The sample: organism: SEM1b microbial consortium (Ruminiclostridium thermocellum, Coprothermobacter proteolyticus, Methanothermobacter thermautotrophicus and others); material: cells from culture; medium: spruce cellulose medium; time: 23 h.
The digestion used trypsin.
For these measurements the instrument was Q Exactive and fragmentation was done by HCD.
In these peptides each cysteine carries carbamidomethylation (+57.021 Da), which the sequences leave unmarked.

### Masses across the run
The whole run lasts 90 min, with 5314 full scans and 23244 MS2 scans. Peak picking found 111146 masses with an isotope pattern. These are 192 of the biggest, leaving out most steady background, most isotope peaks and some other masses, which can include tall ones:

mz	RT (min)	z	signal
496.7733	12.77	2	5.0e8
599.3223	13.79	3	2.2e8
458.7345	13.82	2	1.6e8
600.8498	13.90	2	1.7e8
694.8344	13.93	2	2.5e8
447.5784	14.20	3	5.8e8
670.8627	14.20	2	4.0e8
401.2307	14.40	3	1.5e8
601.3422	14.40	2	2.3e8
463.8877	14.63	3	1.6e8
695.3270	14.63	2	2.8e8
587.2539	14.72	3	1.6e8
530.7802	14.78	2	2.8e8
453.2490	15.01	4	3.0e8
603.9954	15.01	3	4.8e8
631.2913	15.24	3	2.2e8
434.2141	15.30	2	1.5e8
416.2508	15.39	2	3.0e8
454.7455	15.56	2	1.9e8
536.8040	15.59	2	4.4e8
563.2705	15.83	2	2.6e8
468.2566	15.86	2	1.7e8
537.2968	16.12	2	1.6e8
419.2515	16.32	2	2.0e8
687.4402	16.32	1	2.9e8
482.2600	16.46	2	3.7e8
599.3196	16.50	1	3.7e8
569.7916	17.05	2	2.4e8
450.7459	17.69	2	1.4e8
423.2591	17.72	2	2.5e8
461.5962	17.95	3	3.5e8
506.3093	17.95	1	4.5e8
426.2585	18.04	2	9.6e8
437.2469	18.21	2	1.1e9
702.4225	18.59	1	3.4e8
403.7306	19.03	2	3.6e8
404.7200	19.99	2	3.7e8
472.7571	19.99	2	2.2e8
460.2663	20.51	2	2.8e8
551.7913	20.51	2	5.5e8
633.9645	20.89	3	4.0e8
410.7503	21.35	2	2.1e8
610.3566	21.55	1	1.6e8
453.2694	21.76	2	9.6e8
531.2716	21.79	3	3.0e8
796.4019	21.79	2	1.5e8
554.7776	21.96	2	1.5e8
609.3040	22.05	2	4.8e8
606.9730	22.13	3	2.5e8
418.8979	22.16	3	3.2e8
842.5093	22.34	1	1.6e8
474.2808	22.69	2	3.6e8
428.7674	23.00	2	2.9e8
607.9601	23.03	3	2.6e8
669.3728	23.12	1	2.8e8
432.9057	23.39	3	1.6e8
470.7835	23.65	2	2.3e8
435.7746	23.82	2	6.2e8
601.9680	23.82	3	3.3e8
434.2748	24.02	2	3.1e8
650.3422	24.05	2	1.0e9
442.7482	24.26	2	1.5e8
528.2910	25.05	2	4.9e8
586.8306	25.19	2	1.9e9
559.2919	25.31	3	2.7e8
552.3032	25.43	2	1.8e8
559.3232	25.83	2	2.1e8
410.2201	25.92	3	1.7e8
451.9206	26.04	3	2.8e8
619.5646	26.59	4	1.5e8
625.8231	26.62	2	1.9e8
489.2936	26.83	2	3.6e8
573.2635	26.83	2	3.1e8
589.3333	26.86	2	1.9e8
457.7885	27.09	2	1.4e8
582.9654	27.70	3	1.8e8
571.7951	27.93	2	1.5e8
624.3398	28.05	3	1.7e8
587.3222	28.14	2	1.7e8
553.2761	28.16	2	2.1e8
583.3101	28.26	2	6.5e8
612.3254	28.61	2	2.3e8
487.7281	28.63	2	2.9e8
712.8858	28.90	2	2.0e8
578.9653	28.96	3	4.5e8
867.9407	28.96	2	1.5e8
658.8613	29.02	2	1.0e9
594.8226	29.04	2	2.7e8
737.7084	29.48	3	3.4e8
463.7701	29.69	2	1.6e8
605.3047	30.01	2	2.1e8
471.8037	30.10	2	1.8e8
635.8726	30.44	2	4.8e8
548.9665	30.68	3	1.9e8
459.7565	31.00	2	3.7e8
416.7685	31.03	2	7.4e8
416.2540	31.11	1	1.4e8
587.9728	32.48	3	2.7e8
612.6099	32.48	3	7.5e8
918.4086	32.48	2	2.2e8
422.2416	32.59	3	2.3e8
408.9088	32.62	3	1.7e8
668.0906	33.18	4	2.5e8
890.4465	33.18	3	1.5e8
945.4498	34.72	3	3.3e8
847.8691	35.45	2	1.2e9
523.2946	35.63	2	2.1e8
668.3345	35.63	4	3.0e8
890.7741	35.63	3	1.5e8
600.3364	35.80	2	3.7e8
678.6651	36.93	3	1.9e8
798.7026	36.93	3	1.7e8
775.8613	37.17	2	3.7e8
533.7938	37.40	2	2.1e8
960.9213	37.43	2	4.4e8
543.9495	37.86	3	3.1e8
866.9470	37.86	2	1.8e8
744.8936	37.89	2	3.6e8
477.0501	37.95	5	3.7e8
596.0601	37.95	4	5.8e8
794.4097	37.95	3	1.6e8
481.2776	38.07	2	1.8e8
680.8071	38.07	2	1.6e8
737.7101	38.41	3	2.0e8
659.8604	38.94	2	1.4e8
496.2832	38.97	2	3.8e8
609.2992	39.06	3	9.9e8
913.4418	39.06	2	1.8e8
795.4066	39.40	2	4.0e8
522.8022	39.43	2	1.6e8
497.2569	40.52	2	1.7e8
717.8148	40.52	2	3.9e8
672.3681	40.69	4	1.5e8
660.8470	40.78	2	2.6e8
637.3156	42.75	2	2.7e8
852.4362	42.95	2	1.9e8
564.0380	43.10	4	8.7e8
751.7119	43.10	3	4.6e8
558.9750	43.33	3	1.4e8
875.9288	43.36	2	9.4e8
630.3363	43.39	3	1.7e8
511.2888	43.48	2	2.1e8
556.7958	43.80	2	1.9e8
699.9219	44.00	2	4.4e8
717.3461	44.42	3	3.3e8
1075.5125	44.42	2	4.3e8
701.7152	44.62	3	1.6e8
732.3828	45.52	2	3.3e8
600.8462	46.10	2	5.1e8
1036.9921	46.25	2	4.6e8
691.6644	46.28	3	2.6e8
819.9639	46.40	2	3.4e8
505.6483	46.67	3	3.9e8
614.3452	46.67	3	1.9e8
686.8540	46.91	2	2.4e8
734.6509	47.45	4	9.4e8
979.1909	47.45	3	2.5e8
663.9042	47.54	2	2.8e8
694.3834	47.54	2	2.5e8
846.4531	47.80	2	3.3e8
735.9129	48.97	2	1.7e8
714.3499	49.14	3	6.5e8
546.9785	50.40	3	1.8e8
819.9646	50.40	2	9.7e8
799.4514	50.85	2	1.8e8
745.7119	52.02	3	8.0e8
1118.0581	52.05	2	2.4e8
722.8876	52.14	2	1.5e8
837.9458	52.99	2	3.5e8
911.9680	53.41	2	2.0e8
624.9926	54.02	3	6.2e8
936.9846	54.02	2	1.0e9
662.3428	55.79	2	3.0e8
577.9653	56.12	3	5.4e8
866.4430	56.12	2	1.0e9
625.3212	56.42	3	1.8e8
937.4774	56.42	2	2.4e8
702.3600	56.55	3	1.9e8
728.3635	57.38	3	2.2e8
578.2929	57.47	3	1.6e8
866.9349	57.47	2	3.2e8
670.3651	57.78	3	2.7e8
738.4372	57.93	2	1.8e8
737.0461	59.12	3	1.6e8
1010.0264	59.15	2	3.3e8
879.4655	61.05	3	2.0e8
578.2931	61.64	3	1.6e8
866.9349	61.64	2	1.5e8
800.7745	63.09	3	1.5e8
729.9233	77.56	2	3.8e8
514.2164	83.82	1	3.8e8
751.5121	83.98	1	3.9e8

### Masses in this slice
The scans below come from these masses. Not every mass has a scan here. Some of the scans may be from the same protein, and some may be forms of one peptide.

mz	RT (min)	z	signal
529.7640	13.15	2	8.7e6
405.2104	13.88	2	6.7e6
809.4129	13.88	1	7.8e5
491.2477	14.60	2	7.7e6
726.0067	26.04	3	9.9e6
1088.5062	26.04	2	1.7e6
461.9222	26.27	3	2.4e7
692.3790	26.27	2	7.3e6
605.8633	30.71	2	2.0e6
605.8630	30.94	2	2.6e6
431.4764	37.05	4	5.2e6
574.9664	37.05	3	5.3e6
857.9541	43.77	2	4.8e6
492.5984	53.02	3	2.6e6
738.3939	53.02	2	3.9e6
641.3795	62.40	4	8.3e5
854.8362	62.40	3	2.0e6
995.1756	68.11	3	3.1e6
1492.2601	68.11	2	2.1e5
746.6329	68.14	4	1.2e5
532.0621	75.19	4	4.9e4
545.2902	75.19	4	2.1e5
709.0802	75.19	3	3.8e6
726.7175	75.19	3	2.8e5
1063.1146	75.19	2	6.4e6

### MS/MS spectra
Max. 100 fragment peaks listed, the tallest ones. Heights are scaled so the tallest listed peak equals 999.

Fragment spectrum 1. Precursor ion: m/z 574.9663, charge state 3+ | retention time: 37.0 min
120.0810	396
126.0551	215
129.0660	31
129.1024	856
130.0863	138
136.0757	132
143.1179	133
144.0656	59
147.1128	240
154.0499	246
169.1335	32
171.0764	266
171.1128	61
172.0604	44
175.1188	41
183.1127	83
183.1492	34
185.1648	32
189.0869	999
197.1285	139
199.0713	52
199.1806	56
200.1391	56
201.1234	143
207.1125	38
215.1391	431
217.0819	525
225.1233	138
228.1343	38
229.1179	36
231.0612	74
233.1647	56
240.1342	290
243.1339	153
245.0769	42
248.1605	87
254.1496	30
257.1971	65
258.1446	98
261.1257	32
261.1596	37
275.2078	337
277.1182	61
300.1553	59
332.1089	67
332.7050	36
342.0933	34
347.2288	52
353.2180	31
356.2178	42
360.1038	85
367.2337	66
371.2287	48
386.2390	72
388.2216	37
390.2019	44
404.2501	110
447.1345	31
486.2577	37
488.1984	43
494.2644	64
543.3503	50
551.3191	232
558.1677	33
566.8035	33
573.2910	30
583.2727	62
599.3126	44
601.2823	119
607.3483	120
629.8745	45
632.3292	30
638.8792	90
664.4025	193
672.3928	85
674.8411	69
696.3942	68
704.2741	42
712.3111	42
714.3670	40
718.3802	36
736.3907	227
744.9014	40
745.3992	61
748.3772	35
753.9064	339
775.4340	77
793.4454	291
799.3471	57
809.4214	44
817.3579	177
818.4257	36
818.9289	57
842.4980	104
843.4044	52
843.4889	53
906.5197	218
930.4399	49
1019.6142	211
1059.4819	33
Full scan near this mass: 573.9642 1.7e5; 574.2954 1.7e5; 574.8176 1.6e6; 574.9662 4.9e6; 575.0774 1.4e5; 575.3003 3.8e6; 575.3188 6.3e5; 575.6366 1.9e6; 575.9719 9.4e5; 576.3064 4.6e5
Top hit: SEDDEKLIELFEKK
Est. probability: 0.99
Protein: Small GTP-binding protein (Cthe_0042, A3DBF4, Acetivibrio thermocellus)
Annotated peaks: Imm-F 120.08, y1-H2O 129.10, y1-NH3 130.09, y1 147.11, a2 189.09, b2-H2O 199.07, internal IE-CO 215.14, b2 217.08, internal IE-H2O 225.12, internal DD 231.06, internal LF-CO 233.16, internal EK-H2O 240.13, internal IE 243.13, internal ED 245.08, y2-H2O 257.20, internal EK 258.14, internal LF 261.16, y2 275.21, internal FE 277.12, b3 332.11, y5++ 332.71, internal EDD-H2O 342.09, internal EKL-H2O 353.22, internal LIE 356.22, internal EDD 360.10, internal EKL 371.23, y3-H2O 386.24, y6-H2O++ 388.22, internal ELF 390.20, y3 404.25, b4 447.13, internal DEKL 486.26, internal DDEK 488.20, y4 551.32, b5-H2O 558.17, y10-H2O++ 629.87, y10++ 638.88, y5 664.40, y11++ 696.39, b6 704.27, y12-H2O++ 744.90, y12-NH3++ 745.40, y12++ 753.91, y6-H2O 775.43, y6 793.45, b7-H2O 799.35, y13-H2O++ 809.42, b7 817.36, y13++ 818.43, y13++ M+1 818.93, b8 930.44, y8 1019.61, b9 1059.48

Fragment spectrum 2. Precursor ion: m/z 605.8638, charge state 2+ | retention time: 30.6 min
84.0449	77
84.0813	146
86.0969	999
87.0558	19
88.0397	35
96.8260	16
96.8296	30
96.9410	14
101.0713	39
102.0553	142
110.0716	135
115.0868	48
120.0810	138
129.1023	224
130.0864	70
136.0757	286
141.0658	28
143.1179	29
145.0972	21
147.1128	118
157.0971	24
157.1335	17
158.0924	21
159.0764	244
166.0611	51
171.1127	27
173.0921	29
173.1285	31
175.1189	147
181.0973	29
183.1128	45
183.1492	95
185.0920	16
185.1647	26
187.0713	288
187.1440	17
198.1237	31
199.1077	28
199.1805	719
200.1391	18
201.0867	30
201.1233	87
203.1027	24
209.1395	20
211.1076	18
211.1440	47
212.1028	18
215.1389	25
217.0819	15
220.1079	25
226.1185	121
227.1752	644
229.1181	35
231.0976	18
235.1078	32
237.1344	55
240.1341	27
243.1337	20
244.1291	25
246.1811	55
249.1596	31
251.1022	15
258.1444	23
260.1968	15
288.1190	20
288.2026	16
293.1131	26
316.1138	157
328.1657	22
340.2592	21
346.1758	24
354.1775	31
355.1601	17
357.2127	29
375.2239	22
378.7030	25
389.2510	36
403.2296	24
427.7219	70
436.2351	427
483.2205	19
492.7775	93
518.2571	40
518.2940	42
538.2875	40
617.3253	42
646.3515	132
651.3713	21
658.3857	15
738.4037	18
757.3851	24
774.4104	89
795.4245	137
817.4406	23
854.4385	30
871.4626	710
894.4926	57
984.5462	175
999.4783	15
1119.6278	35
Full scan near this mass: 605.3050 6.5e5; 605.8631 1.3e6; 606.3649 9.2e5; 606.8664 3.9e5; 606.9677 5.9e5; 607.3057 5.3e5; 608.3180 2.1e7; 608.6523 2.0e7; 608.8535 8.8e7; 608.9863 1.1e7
Top hit: LILPQQQ[Deamidated]TIR
Est. probability: 0.98
Protein: Small GTP-binding protein (Cthe_0042, A3DBF4, Acetivibrio thermocellus)
Annotated peaks: Imm-Q-NH3 84.04, Imm-L/I 86.10, Imm-Q 101.07, y1-NH3 158.09, y1 175.12, internal LP-CO 183.15, internal TI-CO 187.14, internal PQ-CO 198.12, a2 199.18, internal Q[Deamidated]T-CO 203.10, internal LP 211.14, internal TI 215.14, internal PQ 226.12, b2 227.18, internal Q[Deamidated]T 231.10, y2 288.20, b3 340.26, internal PQQ 354.18, y6-H2O++ 378.70, y3 389.25, y7-NH3++ 427.72, y7++ 436.24, internal PQQQ[Deamidated] 483.22, y8++ 492.78, y4 518.29, y5 646.35, y6-NH3 757.39, y6 774.41, y7-NH3 854.44, y7 871.46, y8 984.55

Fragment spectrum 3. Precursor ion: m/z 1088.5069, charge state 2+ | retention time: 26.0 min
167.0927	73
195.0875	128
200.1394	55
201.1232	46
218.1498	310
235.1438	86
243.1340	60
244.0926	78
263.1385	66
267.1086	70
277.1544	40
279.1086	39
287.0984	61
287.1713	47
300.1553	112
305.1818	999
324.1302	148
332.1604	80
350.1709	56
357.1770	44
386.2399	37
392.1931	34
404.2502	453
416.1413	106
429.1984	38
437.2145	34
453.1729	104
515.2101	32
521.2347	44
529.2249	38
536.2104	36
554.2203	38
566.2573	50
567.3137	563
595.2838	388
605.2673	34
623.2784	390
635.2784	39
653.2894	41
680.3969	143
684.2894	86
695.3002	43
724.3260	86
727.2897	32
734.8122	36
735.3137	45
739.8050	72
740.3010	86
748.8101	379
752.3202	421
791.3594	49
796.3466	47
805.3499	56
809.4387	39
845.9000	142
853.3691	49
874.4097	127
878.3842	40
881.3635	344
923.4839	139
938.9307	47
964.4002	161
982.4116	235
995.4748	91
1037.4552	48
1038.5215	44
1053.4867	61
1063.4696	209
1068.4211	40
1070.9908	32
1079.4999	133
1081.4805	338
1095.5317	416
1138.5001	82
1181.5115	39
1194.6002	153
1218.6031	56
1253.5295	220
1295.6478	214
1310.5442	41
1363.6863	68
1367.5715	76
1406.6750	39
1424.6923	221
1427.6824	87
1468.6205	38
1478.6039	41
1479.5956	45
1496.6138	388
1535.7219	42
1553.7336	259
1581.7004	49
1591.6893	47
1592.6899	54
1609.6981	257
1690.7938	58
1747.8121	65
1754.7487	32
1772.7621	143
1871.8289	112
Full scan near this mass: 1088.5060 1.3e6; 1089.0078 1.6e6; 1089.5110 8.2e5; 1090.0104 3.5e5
Top hit: ADLEGHEETVGDNEIYVSAK
Est. probability: 0.99
Protein: Small GTP-binding protein (Cthe_0042, A3DBF4, Acetivibrio thermocellus)
Annotated peaks: internal GH-CO 167.09, internal GH 195.09, y2-H2O 200.14, y2-NH3 201.12, y2 218.15, internal YV-CO 235.14, internal LE 243.13, internal NE 244.09, internal YV 263.14, internal HE 267.11, internal IY 277.15, internal GDN 287.10, y3-H2O 287.17, b3 300.16, y3 305.18, internal EGH 324.13, internal YVS-H2O 332.16, internal YVS 350.17, internal NEI 357.18, y4-H2O 386.24, y4 404.25, internal GDNE 416.14, b4 429.20, internal LEGH 437.21, internal EGHE 453.17, y5 567.31, a6 595.28, b6-H2O 605.27, b6 623.28, y6 680.40, b13++ 684.29, a7 724.33, b14-H2O++ 739.81, b14-NH3++ 740.30, b14++ 748.81, b7 752.32, b15-H2O++ 796.35, b15++ 805.35, y7 809.44, y15++ 845.90, a8 853.37, y16++ 874.41, b8 881.36, y8 923.48, y17++ 938.93, b9-H2O 964.40, b9 982.41, y18++ 995.47, a10 1053.49, b10-H2O 1063.47, precursor-H2O++ 1079.50, b10 1081.48, y10 1095.53, b11 1138.50, y11 1194.60, b12 1253.53, y12 1295.65, b13 1367.57, y13-H2O 1406.68, y13 1424.69, a14 1468.62, b14-H2O 1478.60, b14-NH3 1479.60, b14 1496.61, y14-H2O 1535.72, y14 1553.73, a15 1581.70, b15-H2O 1591.69, b15-H2O M+1 1592.69, b15 1609.70, y15 1690.79, y16 1747.81, b16-H2O 1754.75, b16 1772.76, b17 1871.83

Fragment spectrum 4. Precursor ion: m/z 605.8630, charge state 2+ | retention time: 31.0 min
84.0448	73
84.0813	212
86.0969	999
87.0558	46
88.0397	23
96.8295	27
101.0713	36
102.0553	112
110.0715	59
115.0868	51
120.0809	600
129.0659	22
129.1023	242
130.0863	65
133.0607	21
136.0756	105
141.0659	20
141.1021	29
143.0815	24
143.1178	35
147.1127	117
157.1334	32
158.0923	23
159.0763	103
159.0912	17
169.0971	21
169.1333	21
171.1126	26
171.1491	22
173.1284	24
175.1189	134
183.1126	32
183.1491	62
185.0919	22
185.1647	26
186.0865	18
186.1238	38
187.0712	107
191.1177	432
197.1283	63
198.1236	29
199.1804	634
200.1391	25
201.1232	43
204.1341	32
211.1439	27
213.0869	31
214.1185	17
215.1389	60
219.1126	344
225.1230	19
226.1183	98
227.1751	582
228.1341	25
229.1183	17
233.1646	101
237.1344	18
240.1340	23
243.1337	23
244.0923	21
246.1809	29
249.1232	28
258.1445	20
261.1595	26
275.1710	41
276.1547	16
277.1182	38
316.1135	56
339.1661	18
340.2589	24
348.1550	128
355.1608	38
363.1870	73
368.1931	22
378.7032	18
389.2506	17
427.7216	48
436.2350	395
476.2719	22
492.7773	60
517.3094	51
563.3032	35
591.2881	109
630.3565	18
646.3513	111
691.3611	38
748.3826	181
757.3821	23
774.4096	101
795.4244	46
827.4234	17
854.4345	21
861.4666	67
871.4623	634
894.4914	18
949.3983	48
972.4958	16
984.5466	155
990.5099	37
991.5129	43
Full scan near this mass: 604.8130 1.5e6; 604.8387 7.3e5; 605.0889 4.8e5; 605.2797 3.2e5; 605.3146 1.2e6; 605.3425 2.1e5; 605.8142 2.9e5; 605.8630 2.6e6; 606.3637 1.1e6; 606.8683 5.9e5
Same precursor as scan 2 and at about the same time. A modification may sit on another residue here, which would move the fragments between the two sites. Recurring here: that scan's y1, y3, y5, y6, y7, y7++, y8 and y8++.
Top hit: LILPQQ[Deamidated]QTIR
Est. probability: 0.95
Protein: Small GTP-binding protein (Cthe_0042, A3DBF4, Acetivibrio thermocellus)
Annotated peaks: Imm-Q-NH3 84.04, Imm-L/I 86.10, Imm-Q 101.07, y1-NH3 158.09, y1 175.12, internal LP-CO 183.15, internal TI-H2O 197.13, internal PQ-CO 198.12, a2 199.18, internal LP 211.14, internal TI 215.14, internal PQ 226.12, b2 227.18, b3 340.26, internal PQQ[Deamidated] 355.16, y6-H2O++ 378.70, y3 389.25, y7-NH3++ 427.72, y7++ 436.24, y8++ 492.78, y4 517.31, y5 646.35, y6-NH3 757.38, y6 774.41, y7-NH3 854.43, y7 871.46, y8 984.55

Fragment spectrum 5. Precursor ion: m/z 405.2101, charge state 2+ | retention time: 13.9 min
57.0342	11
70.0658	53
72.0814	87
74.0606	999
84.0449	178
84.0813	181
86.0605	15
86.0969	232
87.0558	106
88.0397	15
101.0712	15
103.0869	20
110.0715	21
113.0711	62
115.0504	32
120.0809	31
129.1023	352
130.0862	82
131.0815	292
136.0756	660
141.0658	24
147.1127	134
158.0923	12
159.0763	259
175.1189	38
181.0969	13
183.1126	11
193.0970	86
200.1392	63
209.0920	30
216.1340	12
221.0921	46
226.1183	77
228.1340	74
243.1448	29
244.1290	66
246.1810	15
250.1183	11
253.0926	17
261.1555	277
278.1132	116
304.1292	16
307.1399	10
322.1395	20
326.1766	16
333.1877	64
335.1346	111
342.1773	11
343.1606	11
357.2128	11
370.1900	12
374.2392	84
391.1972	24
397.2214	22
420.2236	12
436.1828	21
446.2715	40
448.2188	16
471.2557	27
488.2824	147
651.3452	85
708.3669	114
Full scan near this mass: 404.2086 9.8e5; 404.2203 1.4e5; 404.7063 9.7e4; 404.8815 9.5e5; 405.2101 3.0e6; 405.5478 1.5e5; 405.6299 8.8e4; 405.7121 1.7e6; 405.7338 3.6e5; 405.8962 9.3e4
Top hit: TGYNINK
Est. probability: 0.90
Protein: Small GTP-binding protein (Cthe_0042, A3DBF4, Acetivibrio thermocellus)
Annotated peaks: a1 74.06, Imm-K-NH3 84.08, Imm-L/I 86.10, Imm-N 87.06, y1-H2O 129.10, y1-NH3 130.09, a2 131.08, Imm-Y 136.08, b2-H2O 141.07, y1 147.11, b2 159.08, internal GY-CO 193.10, internal NI-CO 200.14, internal GY 221.09, internal NI 228.13, y2-H2O 243.14, y2-NH3 244.13, internal YN-CO 250.12, y2 261.16, internal YN 278.11, b3-H2O 304.13, b3 322.14, y5++ 326.18, internal GYN 335.13, internal NIN 342.18, y3-NH3 357.21, y3 374.24, internal YNI 391.20, b4 436.18, internal GYNI 448.22, y4-NH3 471.26, y4 488.28, y5 651.35, y6 708.37

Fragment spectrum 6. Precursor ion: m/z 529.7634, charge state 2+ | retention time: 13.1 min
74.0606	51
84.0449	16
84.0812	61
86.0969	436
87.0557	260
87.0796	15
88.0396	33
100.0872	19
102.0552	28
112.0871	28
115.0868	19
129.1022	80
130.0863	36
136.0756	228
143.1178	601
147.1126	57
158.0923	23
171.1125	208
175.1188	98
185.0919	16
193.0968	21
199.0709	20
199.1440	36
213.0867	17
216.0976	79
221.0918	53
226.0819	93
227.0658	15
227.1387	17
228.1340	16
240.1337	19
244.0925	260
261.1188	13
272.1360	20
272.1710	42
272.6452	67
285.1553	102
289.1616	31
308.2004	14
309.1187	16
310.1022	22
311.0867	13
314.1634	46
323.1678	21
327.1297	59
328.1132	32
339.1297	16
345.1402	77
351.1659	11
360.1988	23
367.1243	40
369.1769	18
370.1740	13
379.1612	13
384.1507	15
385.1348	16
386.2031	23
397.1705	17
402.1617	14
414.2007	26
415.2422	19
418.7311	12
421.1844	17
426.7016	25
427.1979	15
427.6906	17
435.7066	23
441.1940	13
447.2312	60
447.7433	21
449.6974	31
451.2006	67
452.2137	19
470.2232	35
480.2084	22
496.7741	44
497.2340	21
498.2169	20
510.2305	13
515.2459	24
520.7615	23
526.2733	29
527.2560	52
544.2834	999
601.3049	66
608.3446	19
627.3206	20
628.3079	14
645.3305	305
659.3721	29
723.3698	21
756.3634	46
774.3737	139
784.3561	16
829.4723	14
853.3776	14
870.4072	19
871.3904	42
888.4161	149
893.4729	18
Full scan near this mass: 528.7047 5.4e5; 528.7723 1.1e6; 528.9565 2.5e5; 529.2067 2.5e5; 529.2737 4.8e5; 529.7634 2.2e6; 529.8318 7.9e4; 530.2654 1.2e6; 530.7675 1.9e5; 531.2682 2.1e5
Top hit: GLNETPSANR
Est. probability: 0.90
Protein: Small GTP-binding protein (Cthe_0042, A3DBF4, Acetivibrio thermocellus)
Annotated peaks: Imm-T 74.06, Imm-E-H2O 84.04, Imm-L/I 86.10, Imm-N 87.06, Imm-E 102.06, Imm-R-NH3 112.09, a2 143.12, y1-NH3 158.09, b2 171.11, y1 175.12, internal PS 185.09, internal NE-CO 216.10, internal NE-H2O 226.08, internal LN 228.13, internal NE 244.09, y2-NH3 272.14, y5++ 272.65, b3 285.16, y2 289.16, y6-H2O++ 314.16, y6++ 323.17, internal NET-H2O 327.13, internal NET 345.14, y3 360.20, internal PSAN 370.17, a4 386.20, b4-NH3 397.17, b4 414.20, y8-H2O++ 435.71, y4 447.23, b5-H2O 497.23, b5-NH3 498.22, b5 515.25, precursor-H2O++ 520.76, y5-H2O 526.27, y5-NH3 527.26, y5 544.28, y6-H2O 627.32, y6-NH3 628.31, y6 645.33, y7-H2O 756.36, y7 774.37, y8-H2O 870.41, y8-NH3 871.39, y8 888.42

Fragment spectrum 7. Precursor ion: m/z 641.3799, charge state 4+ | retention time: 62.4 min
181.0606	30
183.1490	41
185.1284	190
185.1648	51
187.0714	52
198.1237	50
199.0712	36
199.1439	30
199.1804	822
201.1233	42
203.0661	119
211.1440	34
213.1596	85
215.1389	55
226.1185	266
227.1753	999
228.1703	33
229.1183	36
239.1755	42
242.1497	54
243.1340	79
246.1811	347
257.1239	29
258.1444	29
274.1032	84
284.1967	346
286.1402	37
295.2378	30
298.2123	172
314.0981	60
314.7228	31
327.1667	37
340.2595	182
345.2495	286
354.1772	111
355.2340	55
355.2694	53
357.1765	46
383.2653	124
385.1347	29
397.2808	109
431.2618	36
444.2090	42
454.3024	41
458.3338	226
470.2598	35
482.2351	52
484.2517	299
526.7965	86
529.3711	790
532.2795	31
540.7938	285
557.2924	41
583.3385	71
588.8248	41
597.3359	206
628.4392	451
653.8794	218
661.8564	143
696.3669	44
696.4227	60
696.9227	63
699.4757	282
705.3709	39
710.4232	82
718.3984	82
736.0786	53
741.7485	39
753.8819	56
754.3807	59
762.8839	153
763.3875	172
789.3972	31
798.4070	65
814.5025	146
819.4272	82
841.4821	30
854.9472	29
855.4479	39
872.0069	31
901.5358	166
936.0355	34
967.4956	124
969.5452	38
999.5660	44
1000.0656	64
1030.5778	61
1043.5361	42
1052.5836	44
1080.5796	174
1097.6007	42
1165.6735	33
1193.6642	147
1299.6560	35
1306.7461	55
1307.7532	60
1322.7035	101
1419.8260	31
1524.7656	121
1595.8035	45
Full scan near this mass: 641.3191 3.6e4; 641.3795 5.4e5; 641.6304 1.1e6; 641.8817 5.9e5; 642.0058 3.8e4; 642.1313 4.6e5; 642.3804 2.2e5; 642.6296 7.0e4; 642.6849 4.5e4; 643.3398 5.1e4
Top hit: LILPQQQTIRDILESDAVAIVVK
Est. probability: 0.99
Protein: Small GTP-binding protein (Cthe_0042, A3DBF4, Acetivibrio thermocellus)
Annotated peaks: internal LP-CO 183.15, internal AI 185.13, internal IV-CO 185.16, internal DA 187.07, internal PQ-CO 198.12, internal VV 199.14, a2 199.18, internal DI-CO 201.12, internal SD 203.07, internal LP 211.14, internal IV 213.16, internal TI 215.14, internal PQ 226.12, b2 227.18, y2-H2O 228.17, internal DI 229.12, internal AVA 242.15, internal LE 243.13, y2 246.18, internal QQ 257.12, internal SDA 274.10, internal VAI 284.20, internal DAV 286.14, y6++ 314.72, b3 340.26, y3 345.25, internal PQQ 354.18, internal AVAI 355.23, internal DAVA 357.18, internal VAIV 383.27, y4 458.33, internal PQQQ 482.24, y5 529.37, y6 628.44, b11++ 653.88, internal PQQQTI 696.37, y7 699.48, b12++ 710.42, y20+++ 741.75, y8 814.50, y9 901.54, y18++ 999.57, y18++ M+1 1000.07, y10 1030.58, b11 1306.75, b11 M+1 1307.75, b12 1419.83

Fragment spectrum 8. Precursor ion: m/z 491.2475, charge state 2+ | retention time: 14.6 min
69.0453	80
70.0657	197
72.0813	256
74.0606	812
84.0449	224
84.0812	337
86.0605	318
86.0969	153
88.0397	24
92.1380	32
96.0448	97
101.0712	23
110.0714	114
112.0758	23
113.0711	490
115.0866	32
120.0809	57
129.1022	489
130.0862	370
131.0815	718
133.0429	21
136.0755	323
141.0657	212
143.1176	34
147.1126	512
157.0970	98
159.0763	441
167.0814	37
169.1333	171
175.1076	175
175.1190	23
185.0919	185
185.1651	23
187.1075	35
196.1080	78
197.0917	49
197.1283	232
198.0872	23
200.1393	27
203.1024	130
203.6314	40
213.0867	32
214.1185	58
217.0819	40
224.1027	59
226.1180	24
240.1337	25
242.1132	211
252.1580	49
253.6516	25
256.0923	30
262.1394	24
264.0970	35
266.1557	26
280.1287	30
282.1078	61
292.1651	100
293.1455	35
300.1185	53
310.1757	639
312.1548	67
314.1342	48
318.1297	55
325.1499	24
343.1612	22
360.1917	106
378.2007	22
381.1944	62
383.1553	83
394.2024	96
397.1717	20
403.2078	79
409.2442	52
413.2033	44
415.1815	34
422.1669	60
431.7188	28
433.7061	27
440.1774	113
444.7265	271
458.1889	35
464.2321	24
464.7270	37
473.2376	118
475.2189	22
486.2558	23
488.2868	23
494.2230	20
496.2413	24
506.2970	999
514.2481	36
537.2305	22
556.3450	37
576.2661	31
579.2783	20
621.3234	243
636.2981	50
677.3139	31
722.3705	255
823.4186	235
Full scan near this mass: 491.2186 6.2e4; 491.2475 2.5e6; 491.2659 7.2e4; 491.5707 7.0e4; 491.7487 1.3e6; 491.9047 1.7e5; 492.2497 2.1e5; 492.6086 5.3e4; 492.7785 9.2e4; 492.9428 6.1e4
Top hit: GTTTDPVYK
Est. probability: 0.99
Protein: Small GTP-binding protein (Cthe_0042, A3DBF4, Acetivibrio thermocellus)
Annotated peaks: Imm-P 70.07, Imm-V 72.08, Imm-T 74.06, Imm-K-NH3 84.08, Imm-D 88.04, y1-H2O 129.10, y1-NH3 130.09, a2 131.08, Imm-Y 136.08, b2-H2O 141.07, y1 147.11, b2 159.08, internal PV-CO 169.13, internal TT-CO 175.11, internal DP-CO 185.09, internal PV 197.13, internal TT 203.10, internal DP 213.09, internal TD 217.08, b3-H2O 242.11, y4++ 253.65, y2-H2O 292.17, y2-NH3 293.15, internal TTD-H2O 300.12, y2 310.18, internal DPV 312.15, internal TDP 314.13, internal TTD 318.13, b4-H2O 343.16, internal PVY 360.19, y7-H2O++ 403.21, y3 409.24, internal TDPV 413.20, internal TTDP 415.18, b5-H2O 458.19, internal DPVY 475.22, y4-H2O 488.29, y4 506.30, y5 621.32, y6 722.37, y7 823.42

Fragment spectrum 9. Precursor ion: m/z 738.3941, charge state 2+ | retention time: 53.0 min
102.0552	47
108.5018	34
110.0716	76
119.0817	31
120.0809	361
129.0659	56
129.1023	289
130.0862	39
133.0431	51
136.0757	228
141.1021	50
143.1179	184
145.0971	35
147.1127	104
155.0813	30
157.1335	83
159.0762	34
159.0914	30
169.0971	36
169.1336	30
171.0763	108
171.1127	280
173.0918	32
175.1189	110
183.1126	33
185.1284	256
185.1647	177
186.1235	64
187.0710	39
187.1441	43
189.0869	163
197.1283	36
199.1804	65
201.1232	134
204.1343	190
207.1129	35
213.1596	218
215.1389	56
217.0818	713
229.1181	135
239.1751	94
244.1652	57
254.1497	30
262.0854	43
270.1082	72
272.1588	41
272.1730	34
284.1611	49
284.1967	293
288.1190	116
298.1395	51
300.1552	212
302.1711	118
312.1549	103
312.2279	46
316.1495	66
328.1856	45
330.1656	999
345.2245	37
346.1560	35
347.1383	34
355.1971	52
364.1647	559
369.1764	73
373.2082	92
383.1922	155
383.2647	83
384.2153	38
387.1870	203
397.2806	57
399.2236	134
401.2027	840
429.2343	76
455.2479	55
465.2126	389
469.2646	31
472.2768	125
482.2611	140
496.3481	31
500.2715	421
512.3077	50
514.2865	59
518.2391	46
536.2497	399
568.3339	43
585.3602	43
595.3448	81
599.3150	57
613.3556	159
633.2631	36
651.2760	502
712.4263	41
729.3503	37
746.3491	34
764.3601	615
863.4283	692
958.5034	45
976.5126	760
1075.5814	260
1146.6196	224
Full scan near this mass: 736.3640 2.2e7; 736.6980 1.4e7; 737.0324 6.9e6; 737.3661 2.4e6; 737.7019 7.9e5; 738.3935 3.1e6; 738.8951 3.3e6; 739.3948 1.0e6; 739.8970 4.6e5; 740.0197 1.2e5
Top hit: TDIAVLVIDATCGK
Est. probability: 0.99
Protein: Small GTP-binding protein (Cthe_0042, A3DBF4, Acetivibrio thermocellus)
Annotated peaks: y1-H2O 129.10, y1-NH3 130.09, Imm-C(cam) 133.04, internal AV-CO 143.12, internal AT-CO 145.10, y1 147.11, internal AT-H2O 155.08, internal IA-CO 157.13, internal DA-CO 159.08, internal AV 171.11, internal AT 173.09, internal IA 185.13, internal VL-CO 185.16, y2-H2O 186.12, internal DA 187.07, a2 189.09, internal DI-CO 201.12, y2 204.13, internal VL 213.16, b2 217.08, internal DI 229.12, internal TC 262.09, internal DAT-H2O 270.11, internal IAV 284.20, internal DAT 288.12, internal DIA 300.16, a3 302.17, b3-H2O 312.15, internal VLV 312.23, internal VID 328.19, b3 330.17, y3-H2O 346.16, y3-NH3 347.14, y3 364.16, a4 373.21, b4-H2O 383.19, internal AVLV 383.26, internal IAVL 397.28, internal DIAV 399.22, b4 401.20, y4 465.21, a5 472.28, b5-H2O 482.26, b5 500.27, y5-H2O 518.24, y5 536.25, a6 585.36, b6-H2O 595.34, b6 613.36, y6-H2O 633.26, y6 651.28, b7 712.43, y7-H2O 746.35, y7 764.36, y8 863.43, y9-H2O 958.50, y9 976.51, y10 1075.58, y11 1146.62

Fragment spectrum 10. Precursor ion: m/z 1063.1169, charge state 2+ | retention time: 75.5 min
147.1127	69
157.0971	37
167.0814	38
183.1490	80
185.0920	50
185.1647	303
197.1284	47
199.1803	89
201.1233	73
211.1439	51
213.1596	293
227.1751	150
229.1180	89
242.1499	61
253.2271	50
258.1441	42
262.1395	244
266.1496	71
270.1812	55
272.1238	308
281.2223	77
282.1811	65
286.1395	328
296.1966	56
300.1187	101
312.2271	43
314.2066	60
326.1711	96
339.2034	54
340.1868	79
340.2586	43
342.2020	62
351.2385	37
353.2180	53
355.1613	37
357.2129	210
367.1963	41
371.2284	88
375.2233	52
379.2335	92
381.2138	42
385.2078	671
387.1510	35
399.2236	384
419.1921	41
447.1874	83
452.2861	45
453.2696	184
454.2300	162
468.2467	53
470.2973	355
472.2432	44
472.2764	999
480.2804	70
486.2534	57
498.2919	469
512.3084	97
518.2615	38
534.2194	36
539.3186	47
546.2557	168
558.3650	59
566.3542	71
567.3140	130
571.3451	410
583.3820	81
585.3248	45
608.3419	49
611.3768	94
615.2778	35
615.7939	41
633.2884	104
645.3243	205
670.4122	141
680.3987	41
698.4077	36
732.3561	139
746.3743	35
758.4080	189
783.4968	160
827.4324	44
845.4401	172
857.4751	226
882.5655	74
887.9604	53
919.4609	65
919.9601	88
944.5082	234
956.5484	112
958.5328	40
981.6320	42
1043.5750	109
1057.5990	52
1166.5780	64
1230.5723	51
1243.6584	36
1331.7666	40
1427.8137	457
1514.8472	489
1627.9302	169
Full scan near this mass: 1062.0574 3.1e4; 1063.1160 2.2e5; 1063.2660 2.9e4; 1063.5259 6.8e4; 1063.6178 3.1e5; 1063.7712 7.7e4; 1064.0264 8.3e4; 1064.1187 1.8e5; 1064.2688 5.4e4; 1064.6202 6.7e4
Top hit: IVGDLISPSDFVVLVVPIDK
Est. probability: 0.99
Protein: Small GTP-binding protein (Cthe_0042, A3DBF4, Acetivibrio thermocellus)
Annotated peaks: y1 147.11, internal VG 157.10, internal SP-H2O 167.08, internal PI-CO 183.15, internal SP 185.09, a2 185.16, internal VP 197.13, internal LI-CO 199.18, internal IS 201.12, internal PI 211.14, b2 213.16, internal LI 227.18, internal DL 229.12, y2 262.14, b3 270.18, internal VGD 272.12, internal GDL 286.14, internal VVP 296.20, internal PSD 300.12, internal VVL 312.23, internal LIS 314.21, internal PID 326.17, internal DLI 342.20, y3-H2O 357.21, b4-H2O 367.20, y3 375.22, b4 385.21, internal SPSD 387.15, internal GDLI 399.22, internal PSDF 447.19, a5 470.30, y4 472.28, b5-H2O 480.28, b5 498.29, internal PSDFV 546.26, y5 571.35, a6 583.38, b6 611.38, internal PSDFVV 645.32, y6 670.41, b7-H2O 680.40, b7 698.41, y7 783.50, y8 882.57, y9 981.63, b12 1243.66, y13 1427.81, y14 1514.85, y15 1627.93

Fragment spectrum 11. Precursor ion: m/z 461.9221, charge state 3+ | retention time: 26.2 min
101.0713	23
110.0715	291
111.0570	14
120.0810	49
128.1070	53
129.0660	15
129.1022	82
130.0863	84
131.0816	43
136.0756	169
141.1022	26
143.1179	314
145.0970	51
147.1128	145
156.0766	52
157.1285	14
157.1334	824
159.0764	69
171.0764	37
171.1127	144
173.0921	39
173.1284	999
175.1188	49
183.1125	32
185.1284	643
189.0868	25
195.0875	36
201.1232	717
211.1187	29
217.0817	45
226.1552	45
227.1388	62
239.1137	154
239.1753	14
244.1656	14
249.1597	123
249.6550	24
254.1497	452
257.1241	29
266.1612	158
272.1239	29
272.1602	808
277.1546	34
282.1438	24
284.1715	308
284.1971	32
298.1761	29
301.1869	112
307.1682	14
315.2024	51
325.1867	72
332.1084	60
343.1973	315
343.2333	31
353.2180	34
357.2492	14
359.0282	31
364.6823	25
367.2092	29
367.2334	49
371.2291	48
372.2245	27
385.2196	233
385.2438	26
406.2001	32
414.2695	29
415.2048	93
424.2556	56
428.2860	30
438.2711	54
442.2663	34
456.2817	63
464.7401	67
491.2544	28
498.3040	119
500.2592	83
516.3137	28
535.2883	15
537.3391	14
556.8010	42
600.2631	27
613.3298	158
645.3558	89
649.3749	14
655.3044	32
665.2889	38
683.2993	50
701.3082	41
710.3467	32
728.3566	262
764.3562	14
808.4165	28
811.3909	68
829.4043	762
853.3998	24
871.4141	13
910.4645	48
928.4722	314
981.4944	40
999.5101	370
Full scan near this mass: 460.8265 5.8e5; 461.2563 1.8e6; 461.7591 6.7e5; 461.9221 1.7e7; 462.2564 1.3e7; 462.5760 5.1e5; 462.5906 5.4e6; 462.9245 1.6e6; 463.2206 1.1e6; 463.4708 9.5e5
Top hit: IASLAVTDDITHK
Est. probability: 0.99
Protein: Small GTP-binding protein (Cthe_0042, A3DBF4, Acetivibrio thermocellus)
Annotated peaks: Imm-H 110.07, y1-H2O 129.10, y1-NH3 130.09, internal AS-CO 131.08, internal AV-CO 143.12, y1 147.11, a2 157.13, internal AS 159.08, internal AV 171.11, internal SL-CO 173.13, internal SL-H2O 183.11, b2 185.13, internal TD-CO 189.09, internal SL 201.12, internal TH-CO 211.12, internal TD 217.08, internal TH 239.11, a3 244.17, y4++ 249.66, b3-H2O 254.15, y2-H2O 266.16, b3 272.16, y2 284.17, internal LAV 284.20, y5++ 307.17, internal TDD 332.11, internal ASLA 343.20, a4 357.25, y6++ 364.68, y3-H2O 367.21, b4-H2O 367.23, internal SLAV 371.23, y3 385.22, b4 385.24, y7-H2O++ 406.20, y7++ 415.20, a5 428.29, b5-H2O 438.27, b5 456.28, y8++ 464.74, y9-H2O++ 491.25, y4 498.30, y9++ 500.26, b6-H2O 537.34, y10++ 556.80, y5 613.33, y6-H2O 710.35, y6 728.36, y7-H2O 811.39, y7 829.40, y8-H2O 910.46, y8 928.47, y9-H2O 981.49, y9 999.51

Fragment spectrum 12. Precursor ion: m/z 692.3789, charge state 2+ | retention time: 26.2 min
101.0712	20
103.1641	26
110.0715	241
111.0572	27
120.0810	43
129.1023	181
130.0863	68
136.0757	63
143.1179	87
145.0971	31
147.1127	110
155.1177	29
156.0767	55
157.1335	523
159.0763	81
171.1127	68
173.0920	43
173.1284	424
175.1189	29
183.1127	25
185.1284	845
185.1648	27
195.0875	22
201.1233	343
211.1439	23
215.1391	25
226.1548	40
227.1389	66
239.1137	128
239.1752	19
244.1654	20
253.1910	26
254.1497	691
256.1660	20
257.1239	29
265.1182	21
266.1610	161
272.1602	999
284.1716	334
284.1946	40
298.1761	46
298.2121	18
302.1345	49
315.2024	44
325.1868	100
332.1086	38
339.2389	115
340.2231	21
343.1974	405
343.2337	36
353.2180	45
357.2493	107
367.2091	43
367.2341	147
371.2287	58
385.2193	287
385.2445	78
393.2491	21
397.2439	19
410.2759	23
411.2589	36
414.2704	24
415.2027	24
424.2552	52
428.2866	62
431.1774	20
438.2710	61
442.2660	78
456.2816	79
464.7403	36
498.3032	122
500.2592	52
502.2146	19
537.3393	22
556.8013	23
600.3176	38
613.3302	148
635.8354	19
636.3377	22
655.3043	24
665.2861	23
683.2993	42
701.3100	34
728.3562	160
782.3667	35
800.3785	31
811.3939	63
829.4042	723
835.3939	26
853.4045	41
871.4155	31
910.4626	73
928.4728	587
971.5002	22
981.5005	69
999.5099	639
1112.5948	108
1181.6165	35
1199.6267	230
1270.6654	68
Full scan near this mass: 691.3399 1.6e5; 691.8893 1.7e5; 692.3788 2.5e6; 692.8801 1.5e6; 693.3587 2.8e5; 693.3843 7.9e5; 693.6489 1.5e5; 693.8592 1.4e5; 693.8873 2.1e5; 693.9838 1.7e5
The same neutral mass as scan 11, in a different charge state and at about the same time. Shared peaks include that scan's y6, y7, y7++, y8, y8++, y9, y9++ and y10++.
Top hit: IASLAVTDDITHK
Est. probability: 0.99
Protein: Small GTP-binding protein (Cthe_0042, A3DBF4, Acetivibrio thermocellus)
Annotated peaks: Imm-H 110.07, y1-H2O 129.10, y1-NH3 130.09, internal AV-CO 143.12, y1 147.11, a2 157.13, internal AS 159.08, internal AV 171.11, internal SL-CO 173.13, internal SL-H2O 183.11, b2 185.13, internal SL 201.12, internal IT 215.14, internal TH 239.11, a3 244.17, b3-H2O 254.15, y2-H2O 266.16, b3 272.16, y2 284.17, internal LAV 284.19, internal TDD 332.11, internal ASLA 343.20, a4 357.25, y3-H2O 367.21, b4-H2O 367.23, internal SLAV 371.23, y3 385.22, b4 385.24, y7++ 415.20, a5 428.29, internal VTDD 431.18, b5-H2O 438.27, b5 456.28, y8++ 464.74, y4 498.30, y9++ 500.26, b6-H2O 537.34, y10++ 556.80, y11++ 600.32, y5 613.33, y12++ 635.84, y12++ M+1 636.34, y6 728.36, y7-H2O 811.39, y7 829.40, y8-H2O 910.46, y8 928.47, y9-H2O 981.50, y9 999.51, y10 1112.59, y11-H2O 1181.62, y11 1199.63, y12 1270.67

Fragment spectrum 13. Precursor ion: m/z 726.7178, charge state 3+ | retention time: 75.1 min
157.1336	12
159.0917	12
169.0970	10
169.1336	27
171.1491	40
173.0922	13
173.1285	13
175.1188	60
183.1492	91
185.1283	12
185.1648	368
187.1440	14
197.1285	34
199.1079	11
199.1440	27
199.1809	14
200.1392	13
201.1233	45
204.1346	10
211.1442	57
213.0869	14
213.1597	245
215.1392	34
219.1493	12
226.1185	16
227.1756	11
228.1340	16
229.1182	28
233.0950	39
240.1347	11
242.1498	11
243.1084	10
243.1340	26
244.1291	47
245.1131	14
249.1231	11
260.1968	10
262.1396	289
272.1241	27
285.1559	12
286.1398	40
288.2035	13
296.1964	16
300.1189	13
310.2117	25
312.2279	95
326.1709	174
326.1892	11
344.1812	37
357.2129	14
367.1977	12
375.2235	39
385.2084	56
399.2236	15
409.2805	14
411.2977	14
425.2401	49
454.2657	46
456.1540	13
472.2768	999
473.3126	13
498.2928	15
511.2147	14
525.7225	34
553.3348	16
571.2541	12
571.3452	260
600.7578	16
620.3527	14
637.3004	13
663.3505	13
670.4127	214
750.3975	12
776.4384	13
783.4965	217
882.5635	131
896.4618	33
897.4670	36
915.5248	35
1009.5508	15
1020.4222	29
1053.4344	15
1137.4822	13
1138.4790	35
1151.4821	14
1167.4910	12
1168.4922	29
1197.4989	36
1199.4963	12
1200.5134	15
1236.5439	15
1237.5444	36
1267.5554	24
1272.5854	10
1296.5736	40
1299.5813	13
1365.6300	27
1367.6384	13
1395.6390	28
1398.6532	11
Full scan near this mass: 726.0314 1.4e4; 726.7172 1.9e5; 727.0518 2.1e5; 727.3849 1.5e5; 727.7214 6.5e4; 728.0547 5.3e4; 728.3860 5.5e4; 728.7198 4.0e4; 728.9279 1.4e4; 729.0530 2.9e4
Compared with scan 10, the neutral mass is about 52.91 Da heavier. The peaks in common include that scan's b5, y2, y3, y4, y5, y6, y7 and y8. Shifted by that mass: that scan's b12 to 1296.57.
Top hit: IVGDLISPSDFVVLVVPIDK plus an iron(III) ion in place of three protons (+52.911 Da), site not determined
Est. probability: 0.90
Protein: Small GTP-binding protein (Cthe_0042, A3DBF4, Acetivibrio thermocellus)
Annotated peaks: internal VP-CO 169.13, internal VV-CO 171.15, internal IS-CO 173.13, internal PI-CO 183.15, a2 185.16, internal VP 197.13, internal VV 199.14, internal LI-CO 199.18, internal IS 201.12, internal PI 211.14, b2 213.16, internal LI 227.18, internal DL 229.12, y2-H2O 244.13, y2-NH3 245.11, y2 262.14, internal VGD 272.12, internal GDL 286.14, internal VVP 296.20, internal VPI 310.21, internal VVL 312.23, internal PID 326.17, y3-H2O 357.21, b4-H2O 367.20, y3 375.22, b4 385.21, internal GDLI 399.22, internal LVVP 409.28, internal VVLV 411.30, internal VPID 425.24, y4-H2O 454.27, y4 472.28, b5 498.29, y5-H2O 553.33, y5 571.35, y6 670.41, y7 783.50, y8 882.56, y16++ 897.47, b11 1197.50, b12 1296.57, a13 1367.64, b13 1395.64

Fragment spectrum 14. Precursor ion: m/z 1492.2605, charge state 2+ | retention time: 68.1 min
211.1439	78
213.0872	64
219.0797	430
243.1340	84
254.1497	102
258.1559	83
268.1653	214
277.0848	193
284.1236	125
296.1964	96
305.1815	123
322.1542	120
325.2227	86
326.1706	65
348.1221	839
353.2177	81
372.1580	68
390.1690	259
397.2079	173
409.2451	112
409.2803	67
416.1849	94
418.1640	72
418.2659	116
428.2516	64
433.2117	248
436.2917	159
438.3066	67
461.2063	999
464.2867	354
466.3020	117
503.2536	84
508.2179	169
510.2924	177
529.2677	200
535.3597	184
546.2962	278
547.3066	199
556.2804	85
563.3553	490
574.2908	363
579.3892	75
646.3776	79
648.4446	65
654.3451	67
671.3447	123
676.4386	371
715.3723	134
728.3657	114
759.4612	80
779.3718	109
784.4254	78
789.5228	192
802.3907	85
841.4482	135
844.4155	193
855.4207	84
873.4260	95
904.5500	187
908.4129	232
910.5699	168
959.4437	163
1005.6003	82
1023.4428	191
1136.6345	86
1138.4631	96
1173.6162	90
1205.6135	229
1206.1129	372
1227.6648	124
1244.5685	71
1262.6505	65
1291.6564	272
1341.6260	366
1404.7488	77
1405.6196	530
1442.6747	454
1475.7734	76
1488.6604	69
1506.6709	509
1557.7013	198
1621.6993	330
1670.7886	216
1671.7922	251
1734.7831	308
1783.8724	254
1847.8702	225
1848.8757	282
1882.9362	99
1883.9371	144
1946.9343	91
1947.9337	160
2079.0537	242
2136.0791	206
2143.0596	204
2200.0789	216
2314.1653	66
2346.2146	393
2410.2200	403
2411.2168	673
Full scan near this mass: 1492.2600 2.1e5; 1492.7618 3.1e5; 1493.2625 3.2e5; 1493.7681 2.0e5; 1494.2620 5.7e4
Top hit: AM[Oxidation]ELLPLGPVVIIDTPGIDDEGTLGEM[Oxidation]R
Est. probability: 0.99
Protein: Small GTP-binding protein (Cthe_0042, A3DBF4, Acetivibrio thermocellus)
Annotated peaks: b2 219.08, internal GPV 254.15, y2-CH4SO 258.16, internal PLG 268.17, b3-CH4SO 284.12, internal PVV 296.20, y2 322.15, b3 348.12, internal GPVV 353.22, internal M[Oxidation]EL-H2O 372.16, internal M[Oxidation]EL 390.17, b4-CH4SO 397.21, internal PVVI 409.28, a4 433.21, b4 461.21, internal PLGPV 464.29, internal M[Oxidation]ELL 503.25, y4 508.22, b5-CH4SO 510.29, a5 546.30, b5-H2O 556.28, internal PLGPVV 563.36, b5 574.29, b6 671.34, y7-CH4SO 715.37, y7 779.37, b7 784.43, b8 841.45, y8-CH4SO 844.42, y8 908.41, y9-CH4SO 959.44, y9 1023.44, b11 1136.63, y10 1138.46, y23-CH4SO++ 1173.62, y23++ 1205.61, y23++ M+1 1206.11, y12-CH4SO 1244.57, y13-CH4SO 1341.63, y13 1405.62, y14-CH4SO 1442.67, y14-H2O 1488.66, y14 1506.67, y15-CH4SO 1557.70, y15 1621.70, y16-CH4SO 1670.79, y16-CH4SO M+1 1671.79, y16 1734.78, y17-CH4SO 1783.87, y17 1847.87, y17 M+1 1848.88, y18-CH4SO 1882.94, y18-CH4SO M+1 1883.94, y18 1946.93, y18 M+1 1947.93, y20-CH4SO 2079.05, y21-CH4SO 2136.08, y20 2143.06, y21 2200.08, y23-CH4SO 2346.21, y23 2410.22, y23 M+1 2411.22

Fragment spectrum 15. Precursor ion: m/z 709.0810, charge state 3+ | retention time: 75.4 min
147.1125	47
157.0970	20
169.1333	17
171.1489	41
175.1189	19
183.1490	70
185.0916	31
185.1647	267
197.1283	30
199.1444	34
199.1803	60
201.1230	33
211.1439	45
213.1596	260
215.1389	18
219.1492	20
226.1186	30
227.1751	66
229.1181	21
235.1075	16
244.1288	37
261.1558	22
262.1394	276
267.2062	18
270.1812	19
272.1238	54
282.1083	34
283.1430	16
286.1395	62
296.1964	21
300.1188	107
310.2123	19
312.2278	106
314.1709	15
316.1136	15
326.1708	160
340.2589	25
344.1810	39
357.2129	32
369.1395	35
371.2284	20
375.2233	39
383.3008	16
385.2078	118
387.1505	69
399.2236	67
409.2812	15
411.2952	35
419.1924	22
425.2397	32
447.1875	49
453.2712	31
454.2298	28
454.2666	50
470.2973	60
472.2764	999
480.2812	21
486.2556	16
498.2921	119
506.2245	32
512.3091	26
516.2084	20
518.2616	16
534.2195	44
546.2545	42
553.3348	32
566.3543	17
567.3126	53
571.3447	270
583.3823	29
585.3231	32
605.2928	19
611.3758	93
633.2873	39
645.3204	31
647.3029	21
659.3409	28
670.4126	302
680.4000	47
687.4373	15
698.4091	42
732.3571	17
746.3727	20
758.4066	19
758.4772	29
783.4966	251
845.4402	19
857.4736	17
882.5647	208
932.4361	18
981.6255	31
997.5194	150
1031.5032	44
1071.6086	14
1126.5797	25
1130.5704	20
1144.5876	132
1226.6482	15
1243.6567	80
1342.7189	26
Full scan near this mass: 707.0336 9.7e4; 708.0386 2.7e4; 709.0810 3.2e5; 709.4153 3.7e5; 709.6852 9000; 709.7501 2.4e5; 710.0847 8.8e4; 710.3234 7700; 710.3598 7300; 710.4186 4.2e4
Same neutral mass as scan 10, at another charge and at about the same time. Recurring here: scan 10's y2, y3, y4, y5, y6, y7, y8 and y9.
Top hit: IVGDLISPSDFVVLVVPIDK
Est. probability: 0.99
Protein: Small GTP-binding protein (Cthe_0042, A3DBF4, Acetivibrio thermocellus)
Annotated peaks: y1 147.11, internal VG 157.10, internal VP-CO 169.13, internal VV-CO 171.15, internal PI-CO 183.15, internal SP 185.09, a2 185.16, internal VP 197.13, internal VV 199.14, internal LI-CO 199.18, internal IS 201.12, internal PI 211.14, b2 213.16, internal LI 227.18, internal DL 229.12, y2-H2O 244.13, y2 262.14, b3 270.18, internal VGD 272.12, internal PSD-H2O 282.11, internal GDL 286.14, internal VVP 296.20, internal PSD 300.12, internal VPI 310.21, internal VVL 312.23, internal PID 326.17, y3-H2O 357.21, y3 375.22, b4 385.21, internal SPSD 387.15, internal GDLI 399.22, internal LVVP 409.28, internal VVLV 411.30, internal VPID 425.24, internal PSDF 447.19, y4-H2O 454.27, a5 470.30, y4 472.28, b5-H2O 480.28, b5 498.29, internal PSDFV 546.25, y5-H2O 553.33, y5 571.34, a6 583.38, b6 611.38, internal PSDFVV 645.32, y6 670.41, b7-H2O 680.40, b7 698.41, y7 783.50, y8 882.56, y9 981.63, b10 997.52, b11-H2O 1126.58, b11 1144.59, b12 1243.66, b13 1342.72

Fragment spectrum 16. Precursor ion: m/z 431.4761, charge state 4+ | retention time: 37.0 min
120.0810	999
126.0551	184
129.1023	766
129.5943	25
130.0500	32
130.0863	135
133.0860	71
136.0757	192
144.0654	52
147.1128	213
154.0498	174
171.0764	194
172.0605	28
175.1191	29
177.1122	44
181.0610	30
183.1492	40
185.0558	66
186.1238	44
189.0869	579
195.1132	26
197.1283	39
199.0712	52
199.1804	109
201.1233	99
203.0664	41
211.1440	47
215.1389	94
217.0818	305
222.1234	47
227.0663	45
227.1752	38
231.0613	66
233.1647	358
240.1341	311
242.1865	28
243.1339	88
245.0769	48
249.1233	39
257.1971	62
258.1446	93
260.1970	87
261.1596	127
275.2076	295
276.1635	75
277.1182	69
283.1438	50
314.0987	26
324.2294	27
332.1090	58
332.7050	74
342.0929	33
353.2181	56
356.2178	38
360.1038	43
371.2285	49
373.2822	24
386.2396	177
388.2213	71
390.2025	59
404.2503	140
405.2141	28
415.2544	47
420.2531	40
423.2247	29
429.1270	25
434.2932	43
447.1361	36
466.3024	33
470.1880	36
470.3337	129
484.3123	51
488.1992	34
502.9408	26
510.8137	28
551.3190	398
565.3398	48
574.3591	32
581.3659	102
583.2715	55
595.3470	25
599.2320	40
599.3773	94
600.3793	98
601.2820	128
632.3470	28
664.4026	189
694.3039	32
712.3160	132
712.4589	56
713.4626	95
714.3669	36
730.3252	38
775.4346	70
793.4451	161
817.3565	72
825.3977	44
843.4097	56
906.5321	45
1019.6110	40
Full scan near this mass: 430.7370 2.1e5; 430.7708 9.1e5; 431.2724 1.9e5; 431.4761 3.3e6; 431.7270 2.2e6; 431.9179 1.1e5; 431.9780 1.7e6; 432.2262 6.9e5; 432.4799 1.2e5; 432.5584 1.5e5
The same neutral mass as scan 1, in a different charge state and at about the same time. Recurring here: scan 1's y1, y2, y3, y4, y5, y5++, y6 and y8.
Top hit: SEDDEKLIELFEKK
Est. probability: 0.99
Protein: Small GTP-binding protein (Cthe_0042, A3DBF4, Acetivibrio thermocellus)
Annotated peaks: Imm-F 120.08, y1-H2O 129.10, y2-NH3++ 129.59, y1-NH3 130.09, y1 147.11, a2 189.09, b2-H2O 199.07, internal LI-CO 199.18, internal DD-CO 203.07, internal IE-CO 215.14, b2 217.08, internal ED-H2O 227.07, internal LI 227.18, internal DD 231.06, internal EK-H2O 240.13, internal KL 242.19, internal IE 243.13, internal ED 245.08, internal FE-CO 249.12, y2-H2O 257.20, internal EK 258.14, y2 275.21, y4++ 276.16, internal FE 277.12, b3-H2O 314.10, b3 332.11, y5++ 332.71, internal EDD-H2O 342.09, internal EKL-H2O 353.22, internal LIE 356.22, internal EDD 360.10, internal EKL 371.23, y3-H2O 386.24, y6-H2O++ 388.22, y3 404.25, internal FEK 405.21, b4-H2O 429.13, b4 447.14, internal EKLI 484.31, internal DDEK 488.20, y12+++ 502.94, y4 551.32, y9++ 574.36, y5 664.40, y6-H2O 775.43, y6 793.45, b7 817.36, y7 906.53, y8 1019.61
Further peaks fit a co-eluting peptide: FLEPILK, charge 2, m/z 430.27; its peaks: y2 260.20, b2 261.16, y3 373.28, b3 390.20, y4 470.33, y5 599.38, y6 712.46

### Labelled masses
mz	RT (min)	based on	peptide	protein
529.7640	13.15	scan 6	GLNETPSANR	Small GTP-binding protein (A3DBF4)
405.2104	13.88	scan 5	TGYNINK	Small GTP-binding protein (A3DBF4)
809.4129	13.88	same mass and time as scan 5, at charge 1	TGYNINK	Small GTP-binding protein (A3DBF4)
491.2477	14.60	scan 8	GTTTDPVYK	Small GTP-binding protein (A3DBF4)
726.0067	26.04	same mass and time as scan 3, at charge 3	ADLEGHEETVGDNEIYVSAK	Small GTP-binding protein (A3DBF4)
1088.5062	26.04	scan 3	ADLEGHEETVGDNEIYVSAK	Small GTP-binding protein (A3DBF4)
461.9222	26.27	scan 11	IASLAVTDDITHK	Small GTP-binding protein (A3DBF4)
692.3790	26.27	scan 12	IASLAVTDDITHK	Small GTP-binding protein (A3DBF4)
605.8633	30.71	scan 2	LILPQQQ[Deamidated]TIR	Small GTP-binding protein (A3DBF4)
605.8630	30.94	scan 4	LILPQQ[Deamidated]QTIR	Small GTP-binding protein (A3DBF4)
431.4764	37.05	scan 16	SEDDEKLIELFEKK	Small GTP-binding protein (A3DBF4)
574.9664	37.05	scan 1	SEDDEKLIELFEKK	Small GTP-binding protein (A3DBF4)
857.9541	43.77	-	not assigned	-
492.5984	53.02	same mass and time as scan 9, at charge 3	TDIAVLVIDATCGK	Small GTP-binding protein (A3DBF4)
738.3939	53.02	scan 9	TDIAVLVIDATCGK	Small GTP-binding protein (A3DBF4)
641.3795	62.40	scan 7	LILPQQQTIRDILESDAVAIVVK	Small GTP-binding protein (A3DBF4)
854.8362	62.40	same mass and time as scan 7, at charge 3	LILPQQQTIRDILESDAVAIVVK	Small GTP-binding protein (A3DBF4)
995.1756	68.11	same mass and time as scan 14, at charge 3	AM[Oxidation]ELLPLGPVVIIDTPGIDDEGTLGEM[Oxidation]R	Small GTP-binding protein (A3DBF4)
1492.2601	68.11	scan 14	AM[Oxidation]ELLPLGPVVIIDTPGIDDEGTLGEM[Oxidation]R	Small GTP-binding protein (A3DBF4)
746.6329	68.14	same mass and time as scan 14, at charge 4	AM[Oxidation]ELLPLGPVVIIDTPGIDDEGTLGEM[Oxidation]R	Small GTP-binding protein (A3DBF4)
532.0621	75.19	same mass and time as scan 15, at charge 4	IVGDLISPSDFVVLVVPIDK	Small GTP-binding protein (A3DBF4)
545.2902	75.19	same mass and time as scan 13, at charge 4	IVGDLISPSDFVVLVVPIDK and an iron(III) ion in place of three protons (+52.911 Da), position not fixed by the fragments	Small GTP-binding protein (A3DBF4)
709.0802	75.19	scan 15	IVGDLISPSDFVVLVVPIDK	Small GTP-binding protein (A3DBF4)
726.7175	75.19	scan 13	IVGDLISPSDFVVLVVPIDK with an iron(III) ion in place of three protons (+52.911 Da); the site is not settled	Small GTP-binding protein (A3DBF4)
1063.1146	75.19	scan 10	IVGDLISPSDFVVLVVPIDK	Small GTP-binding protein (A3DBF4)

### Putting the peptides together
- Scans 1, 2, 3, 4, 5, 6, 7, 8, 9, 10, 11, 12, 13, 14, 15 and 16: 11 peptides of Small GTP-binding protein (Cthe_0042, A3DBF4, Acetivibrio thermocellus). These scans cover residues 2-11, 44-80, 91-118, 129-155, 160-192 and 199-221 of its 400 residues.